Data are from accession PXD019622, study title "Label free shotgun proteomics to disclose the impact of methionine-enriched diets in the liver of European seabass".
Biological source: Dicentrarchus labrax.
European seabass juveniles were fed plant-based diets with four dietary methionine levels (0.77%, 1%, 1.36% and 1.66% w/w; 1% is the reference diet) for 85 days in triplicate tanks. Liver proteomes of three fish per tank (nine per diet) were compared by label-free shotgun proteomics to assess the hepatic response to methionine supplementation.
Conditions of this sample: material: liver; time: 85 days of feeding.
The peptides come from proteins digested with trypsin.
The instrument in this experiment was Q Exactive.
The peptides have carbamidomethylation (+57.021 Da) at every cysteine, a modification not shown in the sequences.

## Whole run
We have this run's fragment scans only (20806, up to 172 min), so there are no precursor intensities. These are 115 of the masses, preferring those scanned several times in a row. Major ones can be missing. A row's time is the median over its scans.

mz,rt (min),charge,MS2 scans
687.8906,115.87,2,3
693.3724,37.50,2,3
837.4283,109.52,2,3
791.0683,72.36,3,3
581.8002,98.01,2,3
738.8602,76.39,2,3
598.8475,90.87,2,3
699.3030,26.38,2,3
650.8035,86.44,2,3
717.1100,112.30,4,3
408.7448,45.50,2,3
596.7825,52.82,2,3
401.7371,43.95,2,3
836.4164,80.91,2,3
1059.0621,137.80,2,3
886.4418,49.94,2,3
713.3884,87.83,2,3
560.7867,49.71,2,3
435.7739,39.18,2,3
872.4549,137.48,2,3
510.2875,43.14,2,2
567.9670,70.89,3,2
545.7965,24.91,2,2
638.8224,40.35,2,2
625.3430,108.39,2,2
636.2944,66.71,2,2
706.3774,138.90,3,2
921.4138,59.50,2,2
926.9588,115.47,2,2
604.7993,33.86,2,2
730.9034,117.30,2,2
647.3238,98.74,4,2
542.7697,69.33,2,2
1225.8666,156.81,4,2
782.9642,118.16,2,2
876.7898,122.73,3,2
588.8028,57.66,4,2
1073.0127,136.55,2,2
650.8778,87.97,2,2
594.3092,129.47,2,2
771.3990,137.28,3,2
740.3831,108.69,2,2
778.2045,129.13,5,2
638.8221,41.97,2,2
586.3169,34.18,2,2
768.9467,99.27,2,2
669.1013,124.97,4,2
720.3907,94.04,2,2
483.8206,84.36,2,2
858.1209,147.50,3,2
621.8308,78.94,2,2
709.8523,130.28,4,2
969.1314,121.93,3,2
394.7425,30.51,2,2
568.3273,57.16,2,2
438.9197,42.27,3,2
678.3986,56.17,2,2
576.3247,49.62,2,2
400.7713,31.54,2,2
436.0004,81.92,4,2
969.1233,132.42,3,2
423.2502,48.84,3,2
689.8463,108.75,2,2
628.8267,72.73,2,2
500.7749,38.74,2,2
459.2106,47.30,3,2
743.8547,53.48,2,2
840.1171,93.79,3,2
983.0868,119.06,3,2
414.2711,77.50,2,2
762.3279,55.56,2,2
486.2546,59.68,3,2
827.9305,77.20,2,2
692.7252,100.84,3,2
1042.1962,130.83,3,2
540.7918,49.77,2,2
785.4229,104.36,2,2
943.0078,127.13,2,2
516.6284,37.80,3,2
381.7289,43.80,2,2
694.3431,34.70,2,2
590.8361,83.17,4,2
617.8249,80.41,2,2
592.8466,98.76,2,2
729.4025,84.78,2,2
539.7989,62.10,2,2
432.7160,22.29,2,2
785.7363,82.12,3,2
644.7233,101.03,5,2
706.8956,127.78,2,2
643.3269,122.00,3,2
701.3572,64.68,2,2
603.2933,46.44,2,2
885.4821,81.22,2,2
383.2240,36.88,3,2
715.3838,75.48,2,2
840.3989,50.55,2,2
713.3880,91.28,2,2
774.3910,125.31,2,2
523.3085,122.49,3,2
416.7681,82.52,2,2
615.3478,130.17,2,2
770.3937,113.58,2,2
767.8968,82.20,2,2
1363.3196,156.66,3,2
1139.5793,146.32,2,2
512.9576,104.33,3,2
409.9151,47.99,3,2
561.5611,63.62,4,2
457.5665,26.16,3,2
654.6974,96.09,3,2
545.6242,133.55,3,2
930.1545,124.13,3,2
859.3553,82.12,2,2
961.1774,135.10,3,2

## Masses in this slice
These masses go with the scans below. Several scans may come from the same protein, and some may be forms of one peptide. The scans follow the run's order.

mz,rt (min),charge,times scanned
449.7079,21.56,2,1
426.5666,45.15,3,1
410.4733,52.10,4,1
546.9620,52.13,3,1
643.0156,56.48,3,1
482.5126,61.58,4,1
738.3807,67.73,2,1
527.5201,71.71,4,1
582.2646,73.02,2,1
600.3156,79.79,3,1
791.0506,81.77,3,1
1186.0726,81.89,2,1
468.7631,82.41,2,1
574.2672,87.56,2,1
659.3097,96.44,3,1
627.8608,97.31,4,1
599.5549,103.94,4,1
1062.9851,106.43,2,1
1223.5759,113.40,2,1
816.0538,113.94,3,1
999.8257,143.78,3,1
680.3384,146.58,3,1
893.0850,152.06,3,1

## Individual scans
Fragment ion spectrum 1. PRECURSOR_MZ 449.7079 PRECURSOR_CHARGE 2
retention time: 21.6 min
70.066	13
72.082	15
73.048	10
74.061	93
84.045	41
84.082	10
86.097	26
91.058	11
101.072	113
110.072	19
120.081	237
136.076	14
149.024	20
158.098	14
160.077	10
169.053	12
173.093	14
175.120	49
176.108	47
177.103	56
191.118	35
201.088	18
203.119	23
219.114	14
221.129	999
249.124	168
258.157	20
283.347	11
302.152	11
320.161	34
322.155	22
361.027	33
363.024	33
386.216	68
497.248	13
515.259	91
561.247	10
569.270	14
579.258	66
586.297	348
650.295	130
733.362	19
Matches:
#1 TFAEQM(+15.99)R (0.95)
Source protein: 10-formyltetrahydrofolate dehydrogenase (aldh1l1, A0A8P4KKV0)
Annotation:
70.066	13 ?
72.082	15 ?
73.048	10 ?
74.061	93 a1
84.045	41 imm E-H2O
84.082	10 ?
86.097	26 ?
91.058	11 ?
101.072	113 imm Q
110.072	19 ?
120.081	237 imm F
136.076	14 ?
149.024	20 ?
158.098	14 ?
160.077	10 ?
169.053	12 ?
173.093	14 int AE-CO
175.120	49 y1
176.108	47 ?
177.103	56 ?
191.118	35 int FA-CO
201.088	18 int AE
203.119	23 ?
219.114	14 int FA
221.129	999 a2
249.124	168 b2
258.157	20 y2-CH4SO
283.347	11 ?
302.152	11 b3-H2O
320.161	34 b3
322.155	22 y2
361.027	33 ?
363.024	33 ?
386.216	68 y3-CH4SO
497.248	13 ?
515.259	91 y4-CH4SO
561.247	10 y4-H2O
569.270	14 ?
579.258	66 y4
586.297	348 y5-CH4SO
650.295	130 y5
733.362	19 y6-CH4SO

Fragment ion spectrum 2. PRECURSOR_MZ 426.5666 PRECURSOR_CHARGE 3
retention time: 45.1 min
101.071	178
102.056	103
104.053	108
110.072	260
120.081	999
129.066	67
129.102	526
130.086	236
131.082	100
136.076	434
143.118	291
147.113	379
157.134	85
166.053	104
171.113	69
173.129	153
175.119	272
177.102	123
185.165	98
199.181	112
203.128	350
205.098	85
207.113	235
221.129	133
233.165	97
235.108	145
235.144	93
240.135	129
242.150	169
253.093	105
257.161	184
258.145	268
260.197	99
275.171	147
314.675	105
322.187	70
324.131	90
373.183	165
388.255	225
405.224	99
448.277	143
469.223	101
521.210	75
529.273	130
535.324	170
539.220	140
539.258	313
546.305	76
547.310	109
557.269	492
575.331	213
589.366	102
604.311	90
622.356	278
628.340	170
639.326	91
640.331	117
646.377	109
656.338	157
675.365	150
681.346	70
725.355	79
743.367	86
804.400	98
Matches:
#1 TDRPSVSFLQK (0.99)
Source protein: MHC class Ia antigen (Dila-UA, M9V300)
Annotation:
101.071	178 imm Q
102.056	103 ?
104.053	108 ?
110.072	260 ?
120.081	999 imm F
129.066	67 ?
129.102	526 y1-H2O
130.086	236 y1-NH3
131.082	100 ?
136.076	434 ?
143.118	291 ?
147.113	379 y1
157.134	85 ?
166.053	104 ?
171.113	69 ?
173.129	153 ?
175.119	272 ?
177.102	123 ?
185.165	98 ?
199.181	112 ?
203.128	350 ?
205.098	85 ?
207.113	235 ?
221.129	133 ?
233.165	97 ?
235.108	145 ?
235.144	93 ?
240.135	129 ?
242.150	169 ?
253.093	105 ?
257.161	184 y2-H2O
258.145	268 y2-NH3
260.197	99 ?
275.171	147 y2
314.675	105 ?
322.187	70 ?
324.131	90 ?
373.183	165 b3
388.255	225 y3
405.224	99 ?
448.277	143 ?
469.223	101 ?
521.210	75 ?
529.273	130 a5
535.324	170 y4
539.220	140 ?
539.258	313 b5-H2O
546.305	76 ?
547.310	109 ?
557.269	492 b5
575.331	213 ?
589.366	102 ?
604.311	90 ?
622.356	278 y5
628.340	170 a6
639.326	91 ?
640.331	117 ?
646.377	109 ?
656.338	157 b6
675.365	150 ?
681.346	70 ?
725.355	79 b7-H2O
743.367	86 b7
804.400	98 ?

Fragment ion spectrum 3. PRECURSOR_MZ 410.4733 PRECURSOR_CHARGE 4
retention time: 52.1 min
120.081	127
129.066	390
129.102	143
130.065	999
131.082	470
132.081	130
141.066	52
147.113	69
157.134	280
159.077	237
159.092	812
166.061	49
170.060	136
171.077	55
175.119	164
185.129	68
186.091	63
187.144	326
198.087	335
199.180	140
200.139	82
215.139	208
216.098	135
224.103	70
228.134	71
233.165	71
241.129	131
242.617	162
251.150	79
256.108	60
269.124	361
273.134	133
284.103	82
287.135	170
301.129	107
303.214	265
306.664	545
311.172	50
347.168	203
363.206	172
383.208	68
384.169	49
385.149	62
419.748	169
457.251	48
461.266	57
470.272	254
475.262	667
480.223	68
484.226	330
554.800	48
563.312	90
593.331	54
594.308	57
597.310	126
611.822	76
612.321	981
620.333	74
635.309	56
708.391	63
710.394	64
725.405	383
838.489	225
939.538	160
Matches:
#1 GASAINWTLIHGDRK (0.99)
Source protein: 10-formyltetrahydrofolate dehydrogenase (aldh1l1, A0A8P4KKV0)
Annotation:
120.081	127 ?
129.066	390 b2
129.102	143 y1-H2O
130.065	999 ?
131.082	470 int AS-CO
132.081	130 ?
141.066	52 int AS-H2O
147.113	69 y1
157.134	280 int AI-CO
159.077	237 int AS
159.092	812 y4 3+
166.061	49 ?
170.060	136 ?
171.077	55 ?
175.119	164 ?
185.129	68 int AI
186.091	63 ?
187.144	326 int TL-CO
198.087	335 b3-H2O
199.180	140 ?
200.139	82 int IN-CO
215.139	208 int TL
216.098	135 b3
224.103	70 ?
228.134	71 int IN
233.165	71 ?
241.129	131 ?
242.617	162 ?
251.150	79 int IH
256.108	60 ?
269.124	361 b4-H2O
273.134	133 int NW-CO
284.103	82 ?
287.135	170 b4
301.129	107 int NW
303.214	265 y2
306.664	545 y5 2+
311.172	50 ?
347.168	203 ?
363.206	172 y6 2+
383.208	68 ?
384.169	49 ?
385.149	62 ?
419.748	169 y7 2+
457.251	48 y4-H2O
461.266	57 y8-H2O 2+
470.272	254 y8 2+
475.262	667 y4
480.223	68 ?
484.226	330 ?
554.800	48 y9-NH3 2+
563.312	90 y9 2+
593.331	54 ?
594.308	57 y5-H2O
597.310	126 ?
611.822	76 y10-NH3 2+
612.321	981 y5
620.333	74 y10 2+
635.309	56 ?
708.391	63 ?
710.394	64 ?
725.405	383 y6
838.489	225 y7
939.538	160 y8

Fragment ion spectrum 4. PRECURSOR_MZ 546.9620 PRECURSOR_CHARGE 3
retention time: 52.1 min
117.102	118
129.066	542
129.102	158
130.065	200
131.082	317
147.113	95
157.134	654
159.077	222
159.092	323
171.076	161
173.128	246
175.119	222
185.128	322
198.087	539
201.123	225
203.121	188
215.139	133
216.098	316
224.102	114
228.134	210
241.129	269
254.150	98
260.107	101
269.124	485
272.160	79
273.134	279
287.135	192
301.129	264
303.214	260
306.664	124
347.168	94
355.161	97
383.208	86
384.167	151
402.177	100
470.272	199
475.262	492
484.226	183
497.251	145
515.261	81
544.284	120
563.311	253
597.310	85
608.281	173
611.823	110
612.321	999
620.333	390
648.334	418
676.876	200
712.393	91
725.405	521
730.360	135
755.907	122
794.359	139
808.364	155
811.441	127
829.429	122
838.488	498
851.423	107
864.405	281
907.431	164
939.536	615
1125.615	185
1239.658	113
Same neutral mass as scan 3, in a different charge state and at about the same time. Recurring here: that scan's y5, y5 2+, y6, y7, y8, y8 2+, y9 2+ and y10 2+.
Matches:
#1 GASAINWTLIHGDRK (0.99)
Source protein: 10-formyltetrahydrofolate dehydrogenase (aldh1l1, A0A8P4KKV0)
Annotation:
117.102	118 ?
129.066	542 b2
129.102	158 y1-H2O
130.065	200 ?
131.082	317 int AS-CO
147.113	95 y1
157.134	654 int AI-CO
159.077	222 int AS
159.092	323 imm W
171.076	161 ?
173.128	246 ?
175.119	222 ?
185.128	322 int AI
198.087	539 b3-H2O
201.123	225 ?
203.121	188 ?
215.139	133 int TL
216.098	316 b3
224.102	114 ?
228.134	210 int IN
241.129	269 ?
254.150	98 int SAI-H2O
260.107	101 ?
269.124	485 b4-H2O
272.160	79 int SAI
273.134	279 int NW-CO
287.135	192 b4
301.129	264 int NW
303.214	260 y2
306.664	124 y5 2+
347.168	94 ?
355.161	97 ?
383.208	86 ?
384.167	151 int NWT-H2O
402.177	100 int NWT
470.272	199 y8 2+
475.262	492 y4
484.226	183 ?
497.251	145 ?
515.261	81 int INWT
544.284	120 ?
563.311	253 y9 2+
597.310	85 ?
608.281	173 ?
611.823	110 y10-NH3 2+
612.321	999 y5
620.333	390 y10 2+
648.334	418 ?
676.876	200 y11 2+
712.393	91 y12 2+
725.405	521 y6
730.360	135 ?
755.907	122 y13 2+
794.359	139 ?
808.364	155 ?
811.441	127 ?
829.429	122 ?
838.488	498 y7
851.423	107 ?
864.405	281 ?
907.431	164 ?
939.536	615 y8
1125.615	185 y9
1239.658	113 y10

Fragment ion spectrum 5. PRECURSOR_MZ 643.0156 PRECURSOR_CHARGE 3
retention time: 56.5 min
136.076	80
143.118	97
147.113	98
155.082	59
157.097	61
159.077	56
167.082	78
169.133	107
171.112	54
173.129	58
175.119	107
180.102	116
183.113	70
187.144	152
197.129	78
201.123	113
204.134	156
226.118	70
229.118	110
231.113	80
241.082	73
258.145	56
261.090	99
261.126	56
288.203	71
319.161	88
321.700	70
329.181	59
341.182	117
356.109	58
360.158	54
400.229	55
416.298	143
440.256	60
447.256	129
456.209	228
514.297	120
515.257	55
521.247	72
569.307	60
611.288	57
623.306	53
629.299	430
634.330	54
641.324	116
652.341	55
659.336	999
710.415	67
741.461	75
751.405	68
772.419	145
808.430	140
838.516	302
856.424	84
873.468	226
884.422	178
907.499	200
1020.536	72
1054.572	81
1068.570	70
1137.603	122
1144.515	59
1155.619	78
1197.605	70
Matches:
#1 KDGHTIVGVFTIPDKDGK (0.99)
Source protein: 10-formyltetrahydrofolate dehydrogenase (aldh1l1, A0A8P4KKV0)
Annotation:
136.076	80 ?
143.118	97 ?
147.113	98 y1
155.082	59 ?
157.097	61 int VG
159.077	56 ?
167.082	78 ?
169.133	107 ?
171.112	54 ?
173.129	58 ?
175.119	107 ?
180.102	116 ?
183.113	70 ?
187.144	152 ?
197.129	78 ?
201.123	113 ?
204.134	156 y2
226.118	70 b2-H2O
229.118	110 ?
231.113	80 ?
241.082	73 ?
258.145	56 ?
261.090	99 ?
261.126	56 b5-H2O 2+
288.203	71 ?
319.161	88 y3
321.700	70 ?
329.181	59 ?
341.182	117 int PDK
356.109	58 ?
360.158	54 ?
400.229	55 ?
416.298	143 ?
440.256	60 ?
447.256	129 y4
456.209	228 int PDKD
514.297	120 ?
515.257	55 ?
521.247	72 b5-H2O
569.307	60 b11-H2O 2+
611.288	57 ?
623.306	53 ?
629.299	430 ?
634.330	54 b6-H2O
641.324	116 y6-H2O
652.341	55 b6
659.336	999 y6
710.415	67 ?
741.461	75 ?
751.405	68 b7
772.419	145 y7
808.430	140 b8
838.516	302 ?
856.424	84 ?
873.468	226 y8
884.422	178 ?
907.499	200 b9
1020.536	72 y9
1054.572	81 b10
1068.570	70 ?
1137.603	122 b11-H2O
1144.515	59 ?
1155.619	78 b11
1197.605	70 ?

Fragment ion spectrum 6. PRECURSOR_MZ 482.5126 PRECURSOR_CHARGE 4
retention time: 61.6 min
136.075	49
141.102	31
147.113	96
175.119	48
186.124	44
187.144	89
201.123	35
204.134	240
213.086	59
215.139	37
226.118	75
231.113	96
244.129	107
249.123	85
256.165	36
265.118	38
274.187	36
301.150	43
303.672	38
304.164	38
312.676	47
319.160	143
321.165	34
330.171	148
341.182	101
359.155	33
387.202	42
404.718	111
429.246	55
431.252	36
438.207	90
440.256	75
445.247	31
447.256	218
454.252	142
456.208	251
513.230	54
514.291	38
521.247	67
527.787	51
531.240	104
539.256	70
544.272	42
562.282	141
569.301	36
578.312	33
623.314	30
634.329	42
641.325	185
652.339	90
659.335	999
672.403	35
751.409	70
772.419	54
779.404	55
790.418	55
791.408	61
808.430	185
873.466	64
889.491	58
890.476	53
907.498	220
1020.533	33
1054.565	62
The same neutral mass as scan 5, at another charge, but 5 min later. Recurring here: scan 5's y1, y2, y3, y4, y6, y7, y8 and y9.
Matches:
#1 KDGHTIVGVFTIPDKDGK (0.99)
Source protein: 10-formyltetrahydrofolate dehydrogenase (aldh1l1, A0A8P4KKV0)
Annotation:
136.075	49 ?
141.102	31 ?
147.113	96 y1
175.119	48 ?
186.124	44 y2-H2O
187.144	89 int TI-CO
201.123	35 ?
204.134	240 y2
213.086	59 int PD
215.139	37 int TI
226.118	75 b2-H2O
231.113	96 int FT-H2O
244.129	107 b2
249.123	85 int FT
256.165	36 int VGV
265.118	38 ?
274.187	36 ?
301.150	43 b3
303.672	38 ?
304.164	38 int GVF
312.676	47 ?
319.160	143 y3
321.165	34 y6-H2O 2+
330.171	148 y6 2+
341.182	101 int PDK
359.155	33 int DKD
387.202	42 ?
404.718	111 b8 2+
429.246	55 y4-H2O
431.252	36 ?
438.207	90 b4
440.256	75 ?
445.247	31 b9-H2O 2+
447.256	218 y4
454.252	142 b9 2+
456.208	251 int PDKD
513.230	54 int PDKDG
514.291	38 ?
521.247	67 b5-H2O
527.787	51 b10 2+
531.240	104 ?
539.256	70 b5
544.272	42 y5-H2O
562.282	141 y5
569.301	36 b11-H2O 2+
578.312	33 b11 2+
623.314	30 ?
634.329	42 b6-H2O
641.325	185 y6-H2O
652.339	90 b6
659.335	999 y6
672.403	35 ?
751.409	70 b7
772.419	54 y7
779.404	55 ?
790.418	55 b8-H2O
791.408	61 b8-NH3
808.430	185 b8
873.466	64 y8
889.491	58 b9-H2O
890.476	53 b9-NH3
907.498	220 b9
1020.533	33 y9
1054.565	62 b10

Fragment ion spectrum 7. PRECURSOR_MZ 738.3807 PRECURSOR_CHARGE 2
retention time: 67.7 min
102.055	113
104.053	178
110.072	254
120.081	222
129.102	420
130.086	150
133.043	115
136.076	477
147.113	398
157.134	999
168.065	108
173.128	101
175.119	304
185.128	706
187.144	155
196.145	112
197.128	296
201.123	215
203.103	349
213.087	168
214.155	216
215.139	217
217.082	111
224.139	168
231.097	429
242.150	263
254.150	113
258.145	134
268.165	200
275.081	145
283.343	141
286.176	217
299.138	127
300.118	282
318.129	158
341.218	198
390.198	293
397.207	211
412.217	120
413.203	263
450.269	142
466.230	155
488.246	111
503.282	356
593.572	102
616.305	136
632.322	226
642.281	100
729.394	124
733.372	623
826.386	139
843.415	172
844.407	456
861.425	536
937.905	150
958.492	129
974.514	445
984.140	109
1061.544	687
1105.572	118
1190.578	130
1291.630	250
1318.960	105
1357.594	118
Matches:
#1 ALTESLQTELNEK (0.99)
Source protein: Golgin B1 (golgb1, A0A8C4HK71)
Annotation:
102.055	113 imm E
104.053	178 ?
110.072	254 ?
120.081	222 ?
129.102	420 y1-H2O
130.086	150 y1-NH3
133.043	115 ?
136.076	477 ?
147.113	398 y1
157.134	999 a2
168.065	108 ?
173.128	101 int SL-CO
175.119	304 ?
185.128	706 b2
187.144	155 int LT-CO
196.145	112 ?
197.128	296 int LT-H2O
201.123	215 int SL
203.103	349 int TE-CO
213.087	168 int TE-H2O
214.155	216 int LQ-CO
215.139	217 int LT
217.082	111 int ES
224.139	168 ?
231.097	429 int TE
242.150	263 int LQ
254.150	113 ?
258.145	134 y2-H2O
268.165	200 b3-H2O
275.081	145 ?
283.343	141 ?
286.176	217 b3
299.138	127 ?
300.118	282 int TES-H2O
318.129	158 int TES
341.218	198 ?
390.198	293 y3
397.207	211 b4-H2O
412.217	120 ?
413.203	263 ?
450.269	142 ?
466.230	155 ?
488.246	111 ?
503.282	356 y4
593.572	102 ?
616.305	136 ?
632.322	226 y5
642.281	100 ?
729.394	124 ?
733.372	623 y6
826.386	139 ?
843.415	172 y7-H2O
844.407	456 y7-NH3
861.425	536 y7
937.905	150 ?
958.492	129 ?
974.514	445 y8
984.140	109 ?
1061.544	687 y9
1105.572	118 ?
1190.578	130 y10
1291.630	250 y11
1318.960	105 ?
1357.594	118 ?

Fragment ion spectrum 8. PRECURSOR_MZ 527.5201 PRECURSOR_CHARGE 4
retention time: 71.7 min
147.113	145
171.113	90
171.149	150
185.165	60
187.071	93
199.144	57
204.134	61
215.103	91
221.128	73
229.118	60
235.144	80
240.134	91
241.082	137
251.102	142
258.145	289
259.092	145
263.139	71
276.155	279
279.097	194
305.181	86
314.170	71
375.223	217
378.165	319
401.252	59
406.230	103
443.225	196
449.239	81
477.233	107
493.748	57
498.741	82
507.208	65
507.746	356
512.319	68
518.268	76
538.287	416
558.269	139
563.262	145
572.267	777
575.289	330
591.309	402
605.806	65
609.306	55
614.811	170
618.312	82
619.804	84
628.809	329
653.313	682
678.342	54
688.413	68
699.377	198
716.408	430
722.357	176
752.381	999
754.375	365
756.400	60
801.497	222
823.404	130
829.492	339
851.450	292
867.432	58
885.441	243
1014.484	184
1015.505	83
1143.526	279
Matches:
#1 KLRGEDGEEELVVDYVEK (0.99)
Source protein: 10-formyltetrahydrofolate dehydrogenase (aldh1l1, A0A8P4KKV0)
Annotation:
147.113	145 y1
171.113	90 ?
171.149	150 int VV-CO
185.165	60 ?
187.071	93 int GE
199.144	57 int VV
204.134	61 ?
215.103	91 int VD
221.128	73 ?
229.118	60 int VE
235.144	80 int YV-CO
240.134	91 ?
241.082	137 int EE-H2O
251.102	142 int DY-CO
258.145	289 y2-H2O
259.092	145 int EE
263.139	71 int YV
276.155	279 y2
279.097	194 int DY
305.181	86 ?
314.170	71 int VVD
375.223	217 y3
378.165	319 int VDY
401.252	59 ?
406.230	103 ?
443.225	196 b8 2+
449.239	81 ?
477.233	107 int VVDY
493.748	57 ?
498.741	82 b9-H2O 2+
507.208	65 int DYVE
507.746	356 b9 2+
512.319	68 ?
518.268	76 ?
538.287	416 y4
558.269	139 ?
563.262	145 b10-H2O 2+
572.267	777 b10 2+
575.289	330 ?
591.309	402 ?
605.806	65 ?
609.306	55 ?
614.811	170 ?
618.312	82 ?
619.804	84 b11-H2O 2+
628.809	329 b11 2+
653.313	682 y5
678.342	54 b12 2+
688.413	68 ?
699.377	198 b6
716.408	430 ?
722.357	176 ?
752.381	999 y6
754.375	365 ?
756.400	60 b7
801.497	222 ?
823.404	130 ?
829.492	339 ?
851.450	292 y7
867.432	58 b8-H2O
885.441	243 b8
1014.484	184 b9
1015.505	83 ?
1143.526	279 b10

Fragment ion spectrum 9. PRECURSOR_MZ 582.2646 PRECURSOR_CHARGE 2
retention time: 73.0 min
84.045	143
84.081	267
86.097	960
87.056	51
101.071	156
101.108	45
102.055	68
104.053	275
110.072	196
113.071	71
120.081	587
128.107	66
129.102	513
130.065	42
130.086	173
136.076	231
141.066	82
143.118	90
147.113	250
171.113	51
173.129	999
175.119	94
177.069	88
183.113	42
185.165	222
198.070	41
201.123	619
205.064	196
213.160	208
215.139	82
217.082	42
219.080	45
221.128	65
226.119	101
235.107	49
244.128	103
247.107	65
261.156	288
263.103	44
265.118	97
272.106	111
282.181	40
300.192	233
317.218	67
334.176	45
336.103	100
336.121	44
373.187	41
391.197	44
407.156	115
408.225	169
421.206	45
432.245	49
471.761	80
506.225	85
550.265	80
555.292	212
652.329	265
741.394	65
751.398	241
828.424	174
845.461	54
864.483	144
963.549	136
Matches:
#1 M(+15.99)GMSSVFFNK (0.95)
Source protein: 10-formyltetrahydrofolate dehydrogenase (aldh1l1, A0A8P4KKV0)
Annotation:
84.045	143 ?
84.081	267 imm K-NH3
86.097	960 ?
87.056	51 imm N
101.071	156 ?
101.108	45 imm K
102.055	68 ?
104.053	275 imm M
110.072	196 ?
113.071	71 ?
120.081	587 imm F
128.107	66 ?
129.102	513 y1-H2O
130.065	42 ?
130.086	173 y1-NH3
136.076	231 ?
141.066	82 b2-CH4SO
143.118	90 ?
147.113	250 y1
171.113	51 ?
173.129	999 ?
175.119	94 ?
177.069	88 a2
183.113	42 ?
185.165	222 ?
198.070	41 ?
201.123	619 ?
205.064	196 b2
213.160	208 ?
215.139	82 ?
217.082	42 ?
219.080	45 ?
221.128	65 ?
226.119	101 ?
235.107	49 ?
244.128	103 y2-NH3
247.107	65 ?
261.156	288 y2
263.103	44 ?
265.118	97 ?
272.106	111 b3-CH4SO
282.181	40 ?
300.192	233 ?
317.218	67 ?
334.176	45 int SVF
336.103	100 b3
336.121	44 ?
373.187	41 ?
391.197	44 y3-NH3
407.156	115 ?
408.225	169 y3
421.206	45 int SSVF
432.245	49 ?
471.761	80 ?
506.225	85 ?
550.265	80 p-CH4SO 2+
555.292	212 y4
652.329	265 ?
741.394	65 y6
751.398	241 ?
828.424	174 y7
845.461	54 ?
864.483	144 ?
963.549	136 ?
Probable second peptide in the scan: TVVLVGYDAVK (2+, m/z 582.34): 201.12 b2, 300.19 b3, 317.22 y3, 432.25 y4, 652.33 y6, 751.40 y7, 864.48 y8, 963.55 y9

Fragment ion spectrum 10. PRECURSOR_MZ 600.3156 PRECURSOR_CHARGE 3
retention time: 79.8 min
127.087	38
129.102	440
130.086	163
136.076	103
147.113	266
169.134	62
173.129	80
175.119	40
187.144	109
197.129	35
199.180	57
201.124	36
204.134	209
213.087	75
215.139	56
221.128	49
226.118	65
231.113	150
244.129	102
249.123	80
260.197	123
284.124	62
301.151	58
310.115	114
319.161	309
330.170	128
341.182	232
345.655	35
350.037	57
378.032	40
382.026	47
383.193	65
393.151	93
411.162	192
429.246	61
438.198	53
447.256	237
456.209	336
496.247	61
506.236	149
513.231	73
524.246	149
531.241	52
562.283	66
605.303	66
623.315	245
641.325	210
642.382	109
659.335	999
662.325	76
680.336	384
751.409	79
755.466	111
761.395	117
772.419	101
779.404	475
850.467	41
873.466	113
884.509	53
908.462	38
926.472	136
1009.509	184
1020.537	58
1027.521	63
Compared with scan 6, the neutral mass is about 128.10 Da lighter. The peaks in common include scan 6's y3, y4, y5, y6, y6 2+, y7, y8 and y9. Shifted by that mass: that scan's b4 to 310.12 (b3 here), b5 to 411.16 (b4 here), b6 to 524.25 (b5 here), b7 to 623.32 (b6 here), b8 to 680.34 (b7 here).
Matches:
#1 DGHTIVGVFTIPDKDGK (0.99)
Source protein: 10-formyltetrahydrofolate dehydrogenase (aldh1l1, A0A8P4KKV0)
Annotation:
127.087	38 ?
129.102	440 y1-H2O
130.086	163 y1-NH3
136.076	103 ?
147.113	266 y1
169.134	62 ?
173.129	80 ?
175.119	40 ?
187.144	109 int TI-CO
197.129	35 int TI-H2O
199.180	57 ?
201.124	36 ?
204.134	209 y2
213.087	75 int PD
215.139	56 int TI
221.128	49 int FT-CO
226.118	65 ?
231.113	150 int FT-H2O
244.129	102 int DK
249.123	80 int FT
260.197	123 ?
284.124	62 ?
301.151	58 y3-H2O
310.115	114 b3
319.161	309 y3
330.170	128 y6 2+
341.182	232 int PDK
345.655	35 ?
350.037	57 ?
378.032	40 ?
382.026	47 ?
383.193	65 ?
393.151	93 b4-H2O
411.162	192 b4
429.246	61 y4-H2O
438.198	53 ?
447.256	237 y4
456.209	336 int PDKD
496.247	61 ?
506.236	149 b5-H2O
513.231	73 int PDKDG
524.246	149 b5
531.241	52 ?
562.283	66 y5
605.303	66 b6-H2O
623.315	245 b6
641.325	210 y6-H2O
642.382	109 ?
659.335	999 y6
662.325	76 b7-H2O
680.336	384 b7
751.409	79 a8
755.466	111 ?
761.395	117 b8-H2O
772.419	101 y7
779.404	475 b8
850.467	41 ?
873.466	113 y8
884.509	53 ?
908.462	38 b9-H2O
926.472	136 b9
1009.509	184 b10-H2O
1020.537	58 y9
1027.521	63 b10

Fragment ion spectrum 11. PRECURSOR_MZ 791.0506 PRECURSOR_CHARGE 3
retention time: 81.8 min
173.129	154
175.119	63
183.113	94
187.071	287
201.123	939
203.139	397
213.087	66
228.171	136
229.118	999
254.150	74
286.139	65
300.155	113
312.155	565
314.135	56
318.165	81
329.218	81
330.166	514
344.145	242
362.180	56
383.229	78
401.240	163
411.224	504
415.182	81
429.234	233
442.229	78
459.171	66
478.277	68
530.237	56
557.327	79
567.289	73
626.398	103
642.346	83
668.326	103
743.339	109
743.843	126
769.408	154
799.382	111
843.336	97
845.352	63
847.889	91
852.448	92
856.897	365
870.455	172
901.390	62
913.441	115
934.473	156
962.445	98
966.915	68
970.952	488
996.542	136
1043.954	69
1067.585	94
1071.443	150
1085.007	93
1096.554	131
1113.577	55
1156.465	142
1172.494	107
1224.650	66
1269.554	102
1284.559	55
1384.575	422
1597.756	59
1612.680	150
Matches:
#1 VETVKPDTPEKEEDDIDIDAI (0.99)
Source protein: Eukaryotic translation initiation factor 5 (eif5, A0A8C4DTQ0)
Annotation:
173.129	154 ?
175.119	63 ?
183.113	94 ?
187.071	287 int DA
201.123	939 a2
203.139	397 y2
213.087	66 int PD
228.171	136 int VK
229.118	999 b2
254.150	74 ?
286.139	65 ?
300.155	113 y3-H2O
312.155	565 b3-H2O
314.135	56 int PDT
318.165	81 y3
329.218	81 int TVK
330.166	514 b3
344.145	242 int DDI
362.180	56 ?
383.229	78 ?
401.240	163 a4
411.224	504 b4-H2O
415.182	81 int DIDA
429.234	233 b4
442.229	78 int KPDT
459.171	66 int DDID
478.277	68 ?
530.237	56 ?
557.327	79 b5
567.289	73 ?
626.398	103 ?
642.346	83 ?
668.326	103 int PDTPEK
743.339	109 ?
743.843	126 ?
769.408	154 b7
799.382	111 b14 2+
843.336	97 ?
845.352	63 ?
847.889	91 b15-H2O 2+
852.448	92 b8-H2O
856.897	365 b15 2+
870.455	172 b8
901.390	62 ?
913.441	115 b16 2+
934.473	156 ?
962.445	98 b17-NH3 2+
966.915	68 ?
970.952	488 b17 2+
996.542	136 ?
1043.954	69 ?
1067.585	94 ?
1071.443	150 ?
1085.007	93 b19 2+
1096.554	131 b10
1113.577	55 ?
1156.465	142 ?
1172.494	107 ?
1224.650	66 b11
1269.554	102 ?
1284.559	55 ?
1384.575	422 ?
1597.756	59 b14
1612.680	150 ?

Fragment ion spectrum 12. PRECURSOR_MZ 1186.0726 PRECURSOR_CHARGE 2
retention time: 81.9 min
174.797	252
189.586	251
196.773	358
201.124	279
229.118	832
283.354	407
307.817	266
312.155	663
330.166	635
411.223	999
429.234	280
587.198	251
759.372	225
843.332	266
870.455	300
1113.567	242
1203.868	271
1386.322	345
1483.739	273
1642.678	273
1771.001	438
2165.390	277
The same neutral mass as scan 11, at another charge and at about the same time. Shared peaks include scan 11's b2, b3, b4 and b8.
Matches:
#1 VETVKPDTPEKEEDDIDIDAI (0.60)
Source protein: Eukaryotic translation initiation factor 5 (eif5, A0A8C4DTQ0), if the peptide is right
Annotation:
174.797	252 ?
189.586	251 ?
196.773	358 ?
201.124	279 a2
229.118	832 b2
283.354	407 ?
307.817	266 ?
312.155	663 b3-H2O
330.166	635 b3
411.223	999 b4-H2O
429.234	280 b4
587.198	251 ?
759.372	225 ?
843.332	266 ?
870.455	300 b8
1113.567	242 ?
1203.868	271 ?
1386.322	345 ?
1483.739	273 ?
1642.678	273 ?
1771.001	438 ?
2165.390	277 ?

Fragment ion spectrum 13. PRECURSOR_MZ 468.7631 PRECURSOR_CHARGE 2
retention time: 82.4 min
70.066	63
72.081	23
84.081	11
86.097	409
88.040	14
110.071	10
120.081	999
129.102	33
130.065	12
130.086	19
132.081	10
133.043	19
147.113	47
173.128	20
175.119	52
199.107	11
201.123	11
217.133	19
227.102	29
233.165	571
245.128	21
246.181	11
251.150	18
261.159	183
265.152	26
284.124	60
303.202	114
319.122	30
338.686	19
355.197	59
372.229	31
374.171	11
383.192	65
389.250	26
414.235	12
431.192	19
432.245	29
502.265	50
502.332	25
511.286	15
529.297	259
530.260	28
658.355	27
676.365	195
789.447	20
Matches:
#1 FLFPEGVK (0.99)
Source protein: 10-formyltetrahydrofolate dehydrogenase (aldh1l1, A0A8P4KKV0)
Annotation:
70.066	63 imm P
72.081	23 imm V
84.081	11 imm K-NH3
86.097	409 imm L/I
88.040	14 ?
110.071	10 ?
120.081	999 imm F
129.102	33 y1-H2O
130.065	12 ?
130.086	19 y1-NH3
132.081	10 ?
133.043	19 ?
147.113	47 y1
173.128	20 ?
175.119	52 ?
199.107	11 int PE-CO
201.123	11 ?
217.133	19 int FP-CO
227.102	29 int PE
233.165	571 a2
245.128	21 int FP
246.181	11 y2
251.150	18 ?
261.159	183 b2
265.152	26 y5 2+
284.124	60 int PEG
303.202	114 y3
319.122	30 ?
338.686	19 y6 2+
355.197	59 ?
372.229	31 ?
374.171	11 int FPE
383.192	65 int PEGV
389.250	26 ?
414.235	12 y4-H2O
431.192	19 int FPEG
432.245	29 y4
502.265	50 ?
502.332	25 ?
511.286	15 y5-H2O
529.297	259 y5
530.260	28 ?
658.355	27 y6-H2O
676.365	195 y6
789.447	20 y7

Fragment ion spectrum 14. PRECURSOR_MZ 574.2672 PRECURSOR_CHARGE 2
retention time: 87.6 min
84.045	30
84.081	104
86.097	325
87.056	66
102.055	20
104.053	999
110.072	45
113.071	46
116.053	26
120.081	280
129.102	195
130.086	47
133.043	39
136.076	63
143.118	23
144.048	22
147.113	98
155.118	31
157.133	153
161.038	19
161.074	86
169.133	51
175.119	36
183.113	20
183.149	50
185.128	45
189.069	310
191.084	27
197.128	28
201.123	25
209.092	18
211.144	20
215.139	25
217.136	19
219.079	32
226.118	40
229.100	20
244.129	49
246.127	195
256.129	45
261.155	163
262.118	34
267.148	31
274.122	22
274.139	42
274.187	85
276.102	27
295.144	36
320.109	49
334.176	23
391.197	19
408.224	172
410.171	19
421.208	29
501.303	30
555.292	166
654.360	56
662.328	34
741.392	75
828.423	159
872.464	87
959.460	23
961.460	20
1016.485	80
Relative to scan 9, this peptide measures about 15.99 Da lighter. Shared peaks include that scan's y1, y2, y3, y4, y6 and y7. Shifted by that mass: scan 9's b2 to 189.07, b3 to 320.11.
Matches:
#1 MGMSSVFFNK (0.99)
Source protein: 10-formyltetrahydrofolate dehydrogenase (aldh1l1, A0A8P4KKV0)
Annotation:
84.045	30 ?
84.081	104 imm K-NH3
86.097	325 ?
87.056	66 imm N
102.055	20 ?
104.053	999 imm M
110.072	45 ?
113.071	46 ?
116.053	26 ?
120.081	280 imm F
129.102	195 y1-H2O
130.086	47 y1-NH3
133.043	39 ?
136.076	63 ?
143.118	23 ?
144.048	22 ?
147.113	98 y1
155.118	31 ?
157.133	153 ?
161.038	19 ?
161.074	86 a2
169.133	51 ?
175.119	36 ?
183.113	20 ?
183.149	50 ?
185.128	45 ?
189.069	310 b2
191.084	27 int MS-CO
197.128	28 ?
201.123	25 ?
209.092	18 ?
211.144	20 ?
215.139	25 ?
217.136	19 ?
219.079	32 int MS
226.118	40 ?
229.100	20 ?
244.129	49 y2-NH3
246.127	195 ?
256.129	45 int SSV-H2O
261.155	163 y2
262.118	34 int FN
267.148	31 int FF-CO
274.122	22 ?
274.139	42 int SSV
274.187	85 ?
276.102	27 int GMS
295.144	36 int FF
320.109	49 b3
334.176	23 int SVF
391.197	19 y3-NH3
408.224	172 y3
410.171	19 ?
421.208	29 int SSVF
501.303	30 ?
555.292	166 y4
654.360	56 y5
662.328	34 ?
741.392	75 y6
828.423	159 y7
872.464	87 ?
959.460	23 y8
961.460	20 ?
1016.485	80 y9

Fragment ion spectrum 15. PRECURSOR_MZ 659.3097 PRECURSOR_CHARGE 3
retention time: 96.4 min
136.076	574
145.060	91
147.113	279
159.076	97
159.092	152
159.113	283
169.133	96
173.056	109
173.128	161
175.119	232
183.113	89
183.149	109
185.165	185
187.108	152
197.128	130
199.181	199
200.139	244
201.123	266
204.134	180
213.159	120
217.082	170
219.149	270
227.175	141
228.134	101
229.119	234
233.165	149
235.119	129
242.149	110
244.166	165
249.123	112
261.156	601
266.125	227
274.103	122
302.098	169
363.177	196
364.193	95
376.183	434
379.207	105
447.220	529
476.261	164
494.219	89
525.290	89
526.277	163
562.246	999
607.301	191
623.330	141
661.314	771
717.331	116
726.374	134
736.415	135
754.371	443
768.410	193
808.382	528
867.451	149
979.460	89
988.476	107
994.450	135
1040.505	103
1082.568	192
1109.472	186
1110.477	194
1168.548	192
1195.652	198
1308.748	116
Matches:
#1 MPHQLFIN(+0.98)GEFVDADGGK (0.99)
Source protein: 10-formyltetrahydrofolate dehydrogenase (aldh1l1, A0A8P4KKV0)
Annotation:
136.076	574 ?
145.060	91 int N(+0.98)G-CO
147.113	279 y1
159.076	97 ?
159.092	152 ?
159.113	283 ?
169.133	96 ?
173.056	109 int N(+0.98)G
173.128	161 ?
175.119	232 ?
183.113	89 ?
183.149	109 ?
185.165	185 ?
187.108	152 y2-NH3
197.128	130 ?
199.181	199 ?
200.139	244 ?
201.123	266 int IN(+0.98)-CO
204.134	180 y2
213.159	120 ?
217.082	170 ?
219.149	270 ?
227.175	141 ?
228.134	101 ?
229.119	234 int IN(+0.98)
233.165	149 ?
235.119	129 int PH
242.149	110 int QL
244.166	165 ?
249.123	112 ?
261.156	601 y3
266.125	227 int HQ
274.103	122 ?
302.098	169 int N(+0.98)GE
363.177	196 int PHQ
364.193	95 ?
376.183	434 y4
379.207	105 int HQL
447.220	529 y5
476.261	164 int PHQL
494.219	89 b4
525.290	89 ?
526.277	163 int HQLF
562.246	999 y6
607.301	191 b5
623.330	141 int PHQLF
661.314	771 y7
717.331	116 ?
726.374	134 a6
736.415	135 int PHQLFI
754.371	443 b6
768.410	193 ?
808.382	528 y8
867.451	149 b7
979.460	89 ?
988.476	107 ?
994.450	135 y10
1040.505	103 ?
1082.568	192 ?
1109.472	186 y11
1110.477	194 y11 M+1
1168.548	192 b10
1195.652	198 ?
1308.748	116 ?

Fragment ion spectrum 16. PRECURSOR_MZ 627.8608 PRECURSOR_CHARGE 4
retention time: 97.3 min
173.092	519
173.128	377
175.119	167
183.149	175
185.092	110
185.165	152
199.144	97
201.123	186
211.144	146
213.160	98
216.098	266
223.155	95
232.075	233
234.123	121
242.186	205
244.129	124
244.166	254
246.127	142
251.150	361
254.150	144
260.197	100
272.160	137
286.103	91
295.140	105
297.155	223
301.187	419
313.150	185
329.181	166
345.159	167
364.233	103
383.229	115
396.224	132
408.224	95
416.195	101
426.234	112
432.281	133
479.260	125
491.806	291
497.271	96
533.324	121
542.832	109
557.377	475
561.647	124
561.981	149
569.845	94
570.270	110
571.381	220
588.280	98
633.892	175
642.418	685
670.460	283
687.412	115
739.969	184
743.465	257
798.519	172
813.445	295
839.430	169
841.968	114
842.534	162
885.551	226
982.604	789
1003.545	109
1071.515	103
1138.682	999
Matches:
#1 TAACLAAGNTVVLKPAQVTPLTALK (0.90)
Source protein: 10-formyltetrahydrofolate dehydrogenase (aldh1l1, A0A8P4KKV0)
Annotation:
173.092	519 b2
173.128	377 ?
175.119	167 ?
183.149	175 ?
185.092	110 ?
185.165	152 ?
199.144	97 ?
201.123	186 ?
211.144	146 ?
213.160	98 ?
216.098	266 ?
223.155	95 ?
232.075	233 ?
234.123	121 ?
242.186	205 y2-H2O
244.129	124 b3
244.166	254 ?
246.127	142 ?
251.150	361 ?
254.150	144 ?
260.197	100 y2
272.160	137 ?
286.103	91 ?
295.140	105 ?
297.155	223 int PAQ
301.187	419 ?
313.150	185 ?
329.181	166 int QVT
345.159	167 int ACL
364.233	103 ?
383.229	115 int PLTA
396.224	132 int PAQV
408.224	95 ?
416.195	101 int AACL
426.234	112 int QVTP
432.281	133 y4
479.260	125 ?
491.806	291 ?
497.271	96 int PAQVT
533.324	121 ?
542.832	109 ?
557.377	475 ?
561.647	124 ?
561.981	149 ?
569.845	94 y11 2+
570.270	110 b6-H2O
571.381	220 ?
588.280	98 b6
633.892	175 y12 2+
642.418	685 y6
670.460	283 ?
687.412	115 ?
739.969	184 y14 2+
743.465	257 y7
798.519	172 ?
813.445	295 ?
839.430	169 ?
841.968	114 ?
842.534	162 y8
885.551	226 ?
982.604	789 ?
1003.545	109 ?
1071.515	103 ?
1138.682	999 y11

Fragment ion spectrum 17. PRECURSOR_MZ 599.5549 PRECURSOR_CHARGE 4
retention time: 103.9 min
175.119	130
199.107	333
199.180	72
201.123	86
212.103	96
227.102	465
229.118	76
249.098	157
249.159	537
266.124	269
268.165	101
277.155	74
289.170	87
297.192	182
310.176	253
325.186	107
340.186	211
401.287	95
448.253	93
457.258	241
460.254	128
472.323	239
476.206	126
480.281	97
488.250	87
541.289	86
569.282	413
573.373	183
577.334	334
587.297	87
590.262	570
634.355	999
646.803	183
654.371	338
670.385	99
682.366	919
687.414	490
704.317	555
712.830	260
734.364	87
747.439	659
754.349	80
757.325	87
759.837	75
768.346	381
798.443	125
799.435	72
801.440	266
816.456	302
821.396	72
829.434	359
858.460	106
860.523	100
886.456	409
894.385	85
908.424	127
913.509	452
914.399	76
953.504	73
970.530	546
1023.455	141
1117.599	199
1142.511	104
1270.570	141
Matches:
#1 HQYAQEHGLDLDQLLGPGLYK (0.99)
Source protein: Phosphomevalonate kinase (pmvk, A0A8P4K7H6)
Annotation:
175.119	130 ?
199.107	333 ?
199.180	72 ?
201.123	86 ?
212.103	96 int GPG
227.102	465 ?
229.118	76 ?
249.098	157 b2-NH3
249.159	537 ?
266.124	269 b2
268.165	101 int LGP
277.155	74 ?
289.170	87 y5 2+
297.192	182 ?
310.176	253 y2
325.186	107 int LGPG
340.186	211 ?
401.287	95 ?
448.253	93 ?
457.258	241 ?
460.254	128 ?
472.323	239 ?
476.206	126 b8 2+
480.281	97 y4
488.250	87 ?
541.289	86 ?
569.282	413 ?
573.373	183 ?
577.334	334 y5
587.297	87 ?
590.262	570 b10 2+
634.355	999 y6
646.803	183 b11 2+
654.371	338 ?
670.385	99 ?
682.366	919 ?
687.414	490 ?
704.317	555 b12 2+
712.830	260 ?
734.364	87 ?
747.439	659 y7
754.349	80 ?
757.325	87 b6
759.837	75 b13-NH3 2+
768.346	381 b13 2+
798.443	125 ?
799.435	72 ?
801.440	266 ?
816.456	302 ?
821.396	72 ?
829.434	359 ?
858.460	106 ?
860.523	100 y8
886.456	409 ?
894.385	85 b7
908.424	127 ?
913.509	452 ?
914.399	76 ?
953.504	73 ?
970.530	546 ?
1023.455	141 ?
1117.599	199 ?
1142.511	104 ?
1270.570	141 ?

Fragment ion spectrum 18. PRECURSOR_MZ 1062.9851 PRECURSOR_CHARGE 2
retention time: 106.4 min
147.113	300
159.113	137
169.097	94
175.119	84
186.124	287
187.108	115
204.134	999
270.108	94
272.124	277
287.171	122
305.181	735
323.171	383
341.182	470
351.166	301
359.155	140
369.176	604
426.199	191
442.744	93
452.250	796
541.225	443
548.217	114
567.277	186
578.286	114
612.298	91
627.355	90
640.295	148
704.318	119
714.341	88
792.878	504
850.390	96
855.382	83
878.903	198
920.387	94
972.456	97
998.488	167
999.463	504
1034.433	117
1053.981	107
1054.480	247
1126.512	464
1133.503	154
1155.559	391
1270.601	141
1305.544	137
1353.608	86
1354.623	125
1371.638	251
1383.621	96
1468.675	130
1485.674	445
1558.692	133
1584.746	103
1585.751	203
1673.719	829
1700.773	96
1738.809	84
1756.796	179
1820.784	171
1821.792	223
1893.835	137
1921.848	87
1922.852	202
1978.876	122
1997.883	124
Matches:
#1 (-17.03)-QASVGDVNTDRPGMFDFTGK (0.99)
Source protein: Acyl-CoA-binding protein (LOC127365382, A0A8P4KDN7)
Annotation:
147.113	300 y1
159.113	137 ?
169.097	94 ?
175.119	84 ?
186.124	287 y2-H2O
187.108	115 y2-NH3
204.134	999 y2
270.108	94 b3
272.124	277 int VGD
287.171	122 y3-H2O
305.181	735 y3
323.171	383 ?
341.182	470 a4
351.166	301 b4-H2O
359.155	140 int SVGD
369.176	604 b4
426.199	191 b5
442.744	93 ?
452.250	796 y4
541.225	443 b6
548.217	114 int PGMFD
567.277	186 y5
578.286	114 y10 2+
612.298	91 a7
627.355	90 ?
640.295	148 b7
704.318	119 ?
714.341	88 y6
792.878	504 y14 2+
850.390	96 y15 2+
855.382	83 b9
878.903	198 y16 2+
920.387	94 ?
972.456	97 ?
998.488	167 ?
999.463	504 y9
1034.433	117 ?
1053.981	107 p-H2O 2+
1054.480	247 p-NH3 2+
1126.512	464 b11
1133.503	154 ?
1155.559	391 y10
1270.601	141 ?
1305.544	137 ?
1353.608	86 ?
1354.623	125 ?
1371.638	251 y12
1383.621	96 ?
1468.675	130 ?
1485.674	445 y13
1558.692	133 b15
1584.746	103 y14
1585.751	203 ?
1673.719	829 b16
1700.773	96 ?
1738.809	84 ?
1756.796	179 y16
1820.784	171 b17
1821.792	223 b17 M+1
1893.835	137 a18
1921.848	87 b18
1922.852	202 ?
1978.876	122 b19
1997.883	124 ?

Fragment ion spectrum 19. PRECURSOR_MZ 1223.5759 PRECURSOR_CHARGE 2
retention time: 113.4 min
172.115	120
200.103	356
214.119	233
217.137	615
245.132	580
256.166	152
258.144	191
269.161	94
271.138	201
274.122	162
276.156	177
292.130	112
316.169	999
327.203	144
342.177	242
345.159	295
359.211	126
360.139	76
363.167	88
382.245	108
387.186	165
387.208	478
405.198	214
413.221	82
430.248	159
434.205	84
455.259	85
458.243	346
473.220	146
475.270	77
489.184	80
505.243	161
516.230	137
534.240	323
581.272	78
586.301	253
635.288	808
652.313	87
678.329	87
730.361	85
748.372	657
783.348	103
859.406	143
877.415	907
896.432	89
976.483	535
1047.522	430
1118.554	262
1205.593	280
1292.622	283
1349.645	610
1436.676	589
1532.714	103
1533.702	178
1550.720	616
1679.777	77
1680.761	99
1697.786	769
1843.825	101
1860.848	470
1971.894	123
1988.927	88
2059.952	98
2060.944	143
Matches:
#1 MIAAAQYFNSGSSAAVELTEEEK (0.99)
Source protein: 10-formyltetrahydrofolate dehydrogenase (aldh1l1, A0A8P4KKV0)
Annotation:
172.115	120 ?
200.103	356 int AQ
214.119	233 int AAA
217.137	615 a2
245.132	580 b2
256.166	152 int IAA
258.144	191 y2-H2O
269.161	94 ?
271.138	201 int AAQ
274.122	162 ?
276.156	177 y2
292.130	112 int QY
316.169	999 b3
327.203	144 int IAAA
342.177	242 int AAAQ
345.159	295 ?
359.211	126 a4
360.139	76 int TEE
363.167	88 int AQY
382.245	108 ?
387.186	165 y3-H2O
387.208	478 b4
405.198	214 y3
413.221	82 ?
430.248	159 a5
434.205	84 int AAQY
455.259	85 ?
458.243	346 b5
473.220	146 ?
475.270	77 ?
489.184	80 int TEEE
505.243	161 ?
516.230	137 y4-H2O
534.240	323 y4
581.272	78 ?
586.301	253 b6
635.288	808 y5
652.313	87 ?
678.329	87 ?
730.361	85 y6-H2O
748.372	657 y6
783.348	103 ?
859.406	143 y7-H2O
877.415	907 y7
896.432	89 b8
976.483	535 y8
1047.522	430 y9
1118.554	262 y10
1205.593	280 y11
1292.622	283 y12
1349.645	610 y13
1436.676	589 y14
1532.714	103 y15-H2O
1533.702	178 y15-NH3
1550.720	616 y15
1679.777	77 y16-H2O
1680.761	99 b17-H2O
1697.786	769 y16
1843.825	101 y17-NH3
1860.848	470 y17
1971.894	123 y18-NH3
1988.927	88 ?
2059.952	98 y19
2060.944	143 y19 M+1

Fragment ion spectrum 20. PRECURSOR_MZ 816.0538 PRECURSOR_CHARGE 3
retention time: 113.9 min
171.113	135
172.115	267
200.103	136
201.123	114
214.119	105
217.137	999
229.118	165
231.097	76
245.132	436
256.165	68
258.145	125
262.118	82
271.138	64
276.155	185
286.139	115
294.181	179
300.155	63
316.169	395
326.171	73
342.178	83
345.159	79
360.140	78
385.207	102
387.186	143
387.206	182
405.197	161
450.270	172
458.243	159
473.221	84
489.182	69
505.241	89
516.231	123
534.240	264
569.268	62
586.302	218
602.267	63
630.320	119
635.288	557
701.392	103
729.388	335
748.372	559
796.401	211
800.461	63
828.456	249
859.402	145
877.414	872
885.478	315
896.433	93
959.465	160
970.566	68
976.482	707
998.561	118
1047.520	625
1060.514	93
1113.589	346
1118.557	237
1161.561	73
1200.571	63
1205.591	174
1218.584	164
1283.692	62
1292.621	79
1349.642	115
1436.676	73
The same neutral mass as scan 19, at another charge. Recurring here: that scan's y7, y8, y9, y10, y11, y12, y13 and y14.
Matches:
#1 MIAAAQYFNSGSSAAVELTEEEK (0.99)
Source protein: 10-formyltetrahydrofolate dehydrogenase (aldh1l1, A0A8P4KKV0)
Annotation:
171.113	135 int AV
172.115	267 ?
200.103	136 int AQ
201.123	114 int VE-CO
214.119	105 int AAA
217.137	999 a2
229.118	165 int VE
231.097	76 int TE
245.132	436 b2
256.165	68 int IAA
258.145	125 y2-H2O
262.118	82 int FN
271.138	64 int AAQ
276.155	185 y2
286.139	115 ?
294.181	179 ?
300.155	63 int AVE
316.169	395 b3
326.171	73 ?
342.178	83 int AAAQ
345.159	79 ?
360.140	78 int TEE
385.207	102 ?
387.186	143 y3-H2O
387.206	182 b4
405.197	161 y3
450.270	172 ?
458.243	159 b5
473.221	84 int ELTE
489.182	69 int TEEE
505.241	89 ?
516.231	123 y4-H2O
534.240	264 y4
569.268	62 ?
586.302	218 b6
602.267	63 ?
630.320	119 ?
635.288	557 y5
701.392	103 ?
729.388	335 ?
748.372	559 y6
796.401	211 ?
800.461	63 ?
828.456	249 ?
859.402	145 y7-H2O
877.414	872 y7
885.478	315 ?
896.433	93 b8
959.465	160 y8-NH3
970.566	68 ?
976.482	707 y8
998.561	118 ?
1047.520	625 y9
1060.514	93 ?
1113.589	346 ?
1118.557	237 y10
1161.561	73 ?
1200.571	63 ?
1205.591	174 y11
1218.584	164 ?
1283.692	62 ?
1292.621	79 y12
1349.642	115 y13
1436.676	73 y14

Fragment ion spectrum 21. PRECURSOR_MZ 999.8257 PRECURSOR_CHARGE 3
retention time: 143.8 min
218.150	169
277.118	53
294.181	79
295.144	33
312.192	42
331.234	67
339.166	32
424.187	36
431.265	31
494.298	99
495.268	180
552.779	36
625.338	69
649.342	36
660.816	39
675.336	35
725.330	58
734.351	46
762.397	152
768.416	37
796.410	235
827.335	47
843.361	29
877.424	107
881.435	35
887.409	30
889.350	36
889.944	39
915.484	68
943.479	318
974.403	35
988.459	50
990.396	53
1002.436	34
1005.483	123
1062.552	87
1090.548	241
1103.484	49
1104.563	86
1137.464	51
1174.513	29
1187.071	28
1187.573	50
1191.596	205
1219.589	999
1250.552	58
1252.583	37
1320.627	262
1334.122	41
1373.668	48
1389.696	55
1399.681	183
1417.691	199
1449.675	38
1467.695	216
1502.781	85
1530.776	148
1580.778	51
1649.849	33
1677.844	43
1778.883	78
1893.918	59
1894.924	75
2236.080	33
Matches:
#1 (-17.03)-QVQRPGFFFEPTLFTDVQDHMYIAK (0.99)
Source protein: 10-formyltetrahydrofolate dehydrogenase (aldh1l1, A0A8P4KKV0)
Annotation:
218.150	169 y2
277.118	53 int FE
294.181	79 int PTL-H2O
295.144	33 int FF
312.192	42 int PTL
331.234	67 y3
339.166	32 b3
424.187	36 int FFE
431.265	31 ?
494.298	99 y4
495.268	180 b4
552.779	36 y9 2+
625.338	69 y5
649.342	36 b6
660.816	39 y11 2+
675.336	35 int PTLFTD
725.330	58 int PGFFFE
734.351	46 y12 2+
762.397	152 y6
768.416	37 a7
796.410	235 b7
827.335	47 ?
843.361	29 ?
877.424	107 y7
881.435	35 b15-NH3 2+
887.409	30 ?
889.350	36 ?
889.944	39 b15 2+
915.484	68 a8
943.479	318 b8
974.403	35 ?
988.459	50 y8-NH3
990.396	53 ?
1002.436	34 ?
1005.483	123 y8
1062.552	87 a9
1090.548	241 b9
1103.484	49 ?
1104.563	86 ?
1137.464	51 ?
1174.513	29 ?
1187.071	28 b20 2+
1187.573	50 b20 2+ M+1
1191.596	205 a10
1219.589	999 b10
1250.552	58 ?
1252.583	37 b21 2+
1320.627	262 y11
1334.122	41 b22 2+
1373.668	48 ?
1389.696	55 a12
1399.681	183 b12-H2O
1417.691	199 b12
1449.675	38 y12-H2O
1467.695	216 y12
1502.781	85 a13
1530.776	148 b13
1580.778	51 y13
1649.849	33 a14
1677.844	43 b14
1778.883	78 b15
1893.918	59 b16
1894.924	75 b16 M+1
2236.080	33 b19

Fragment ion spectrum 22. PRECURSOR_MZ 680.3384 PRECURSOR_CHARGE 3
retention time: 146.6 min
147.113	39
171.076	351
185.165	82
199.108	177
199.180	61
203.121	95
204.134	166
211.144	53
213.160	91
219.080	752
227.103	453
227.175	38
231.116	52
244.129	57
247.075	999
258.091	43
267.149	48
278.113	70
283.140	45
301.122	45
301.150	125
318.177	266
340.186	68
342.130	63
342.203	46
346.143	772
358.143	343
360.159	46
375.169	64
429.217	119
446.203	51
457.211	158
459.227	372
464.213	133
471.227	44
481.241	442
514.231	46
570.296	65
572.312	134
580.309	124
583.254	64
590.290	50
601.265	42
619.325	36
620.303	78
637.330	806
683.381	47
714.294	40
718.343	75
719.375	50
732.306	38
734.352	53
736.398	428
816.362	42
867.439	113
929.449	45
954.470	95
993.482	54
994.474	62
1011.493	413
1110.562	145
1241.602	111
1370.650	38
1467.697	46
Matches:
#1 DMVILPEMVGSMVGVYNGK (0.99)
Source protein: 40S ribosomal protein S15 (A0A8C4DMJ4)
Annotation:
147.113	39 y1
171.076	351 ?
185.165	82 int VI-CO
199.108	177 int PE-CO
199.180	61 int IL-CO
203.121	95 int MV-CO
204.134	166 y2
211.144	53 int LP
213.160	91 int VI
219.080	752 a2
227.103	453 int PE
227.175	38 int IL
231.116	52 int MV
244.129	57 int VGS
247.075	999 b2
258.091	43 ?
267.149	48 ?
278.113	70 int YN
283.140	45 ?
301.122	45 ?
301.150	125 y3-NH3
318.177	266 y3
340.186	68 int LPE
342.130	63 ?
342.203	46 ?
346.143	772 b3
358.143	343 int PEM
360.159	46 int EMV
375.169	64 int MVGS
429.217	119 ?
446.203	51 ?
457.211	158 int PEMV
459.227	372 b4
464.213	133 y4-NH3
471.227	44 int LPEM
481.241	442 y4
514.231	46 int PEMVG
570.296	65 ?
572.312	134 b5
580.309	124 y5
583.254	64 ?
590.290	50 ?
601.265	42 int PEMVGS
619.325	36 ?
620.303	78 y6-NH3
637.330	806 y6
683.381	47 ?
714.294	40 ?
718.343	75 ?
719.375	50 y7-NH3
732.306	38 ?
734.352	53 y14 2+
736.398	428 y7
816.362	42 ?
867.439	113 y8
929.449	45 b8
954.470	95 y9
993.482	54 y10-H2O
994.474	62 y10-NH3
1011.493	413 y10
1110.562	145 y11
1241.602	111 y12
1370.650	38 y13
1467.697	46 y14

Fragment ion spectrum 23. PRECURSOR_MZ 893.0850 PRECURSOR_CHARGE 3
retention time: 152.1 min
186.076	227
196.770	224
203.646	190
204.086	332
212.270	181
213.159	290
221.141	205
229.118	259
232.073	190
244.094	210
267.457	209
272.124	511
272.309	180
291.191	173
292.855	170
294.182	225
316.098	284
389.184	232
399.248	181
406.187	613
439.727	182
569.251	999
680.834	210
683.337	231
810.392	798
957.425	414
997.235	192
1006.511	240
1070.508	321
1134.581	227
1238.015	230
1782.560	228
Matches:
#1 GVDLDQLLDMSYEQLM(+15.99)QLYCAR (0.90)
Source protein: 40S ribosomal protein S15 (A0A8C4DMJ4)
Annotation:
186.076	227 ?
196.770	224 ?
203.646	190 ?
204.086	332 ?
212.270	181 ?
213.159	290 ?
221.141	205 ?
229.118	259 ?
232.073	190 ?
244.094	210 ?
267.457	209 ?
272.124	511 b3
272.309	180 ?
291.191	173 ?
292.855	170 ?
294.182	225 ?
316.098	284 ?
389.184	232 int QLM(+15.99)
399.248	181 ?
406.187	613 y3
439.727	182 ?
569.251	999 y4
680.834	210 ?
683.337	231 ?
810.392	798 y6
957.425	414 y7
997.235	192 ?
1006.511	240 y8-CH4SO
1070.508	321 y8
1134.581	227 ?
1238.015	230 ?
1782.560	228 ?

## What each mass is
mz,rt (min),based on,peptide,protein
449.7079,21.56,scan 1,TFAEQM(+15.99)R,aldh1l1
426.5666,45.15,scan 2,TDRPSVSFLQK,Dila-UA
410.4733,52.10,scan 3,GASAINWTLIHGDRK,aldh1l1
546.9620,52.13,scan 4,GASAINWTLIHGDRK,aldh1l1
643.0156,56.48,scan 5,KDGHTIVGVFTIPDKDGK,aldh1l1
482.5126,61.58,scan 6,KDGHTIVGVFTIPDKDGK,aldh1l1
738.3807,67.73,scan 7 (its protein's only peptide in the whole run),ALTESLQTELNEK,golgb1 (rests on one peptide)
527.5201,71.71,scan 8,KLRGEDGEEELVVDYVEK,aldh1l1
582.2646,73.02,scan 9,M(+15.99)GMSSVFFNK,aldh1l1
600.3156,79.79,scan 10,DGHTIVGVFTIPDKDGK,aldh1l1
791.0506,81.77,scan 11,VETVKPDTPEKEEDDIDIDAI,eif5
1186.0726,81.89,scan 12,VETVKPDTPEKEEDDIDIDAI (uncertain),"eif5, if the peptide is right"
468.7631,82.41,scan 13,FLFPEGVK,aldh1l1
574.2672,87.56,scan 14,MGMSSVFFNK,aldh1l1
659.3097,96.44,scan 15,MPHQLFIN(+0.98)GEFVDADGGK,aldh1l1
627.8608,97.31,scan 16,TAACLAAGNTVVLKPAQVTPLTALK,aldh1l1
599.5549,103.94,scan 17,HQYAQEHGLDLDQLLGPGLYK,pmvk
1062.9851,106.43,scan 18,(-17.03)-QASVGDVNTDRPGMFDFTGK,Acyl-CoA-binding protein (A0A8P4KDN7)
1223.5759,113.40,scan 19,MIAAAQYFNSGSSAAVELTEEEK,aldh1l1
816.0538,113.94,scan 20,MIAAAQYFNSGSSAAVELTEEEK,aldh1l1
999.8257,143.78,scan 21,(-17.03)-QVQRPGFFFEPTLFTDVQDHMYIAK,aldh1l1
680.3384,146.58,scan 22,DMVILPEMVGSMVGVYNGK,40S ribosomal protein S15 (A0A8C4DMJ4)
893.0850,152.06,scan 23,GVDLDQLLDMSYEQLM(+15.99)QLYCAR,40S ribosomal protein S15 (A0A8C4DMJ4)

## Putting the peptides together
- Scans 1, 3, 4, 5, 6, 8, 9, 10, 13, 14, 15, 16, 19, 20 and 21: 11 peptides of 10-formyltetrahydrofolate dehydrogenase (aldh1l1, A0A8P4KKV0). These scans cover residues 21-38, 115-129, 167-174, 298-327, 393-410, 419-436, 583-607, 693-702 and 777-801 of its 901 residues.
- Scans 22 and 23: 2 peptides of 40S ribosomal protein S15 (A0A8C4DMJ4). These scans cover residues 31-52 and 94-112 of its 157 residues.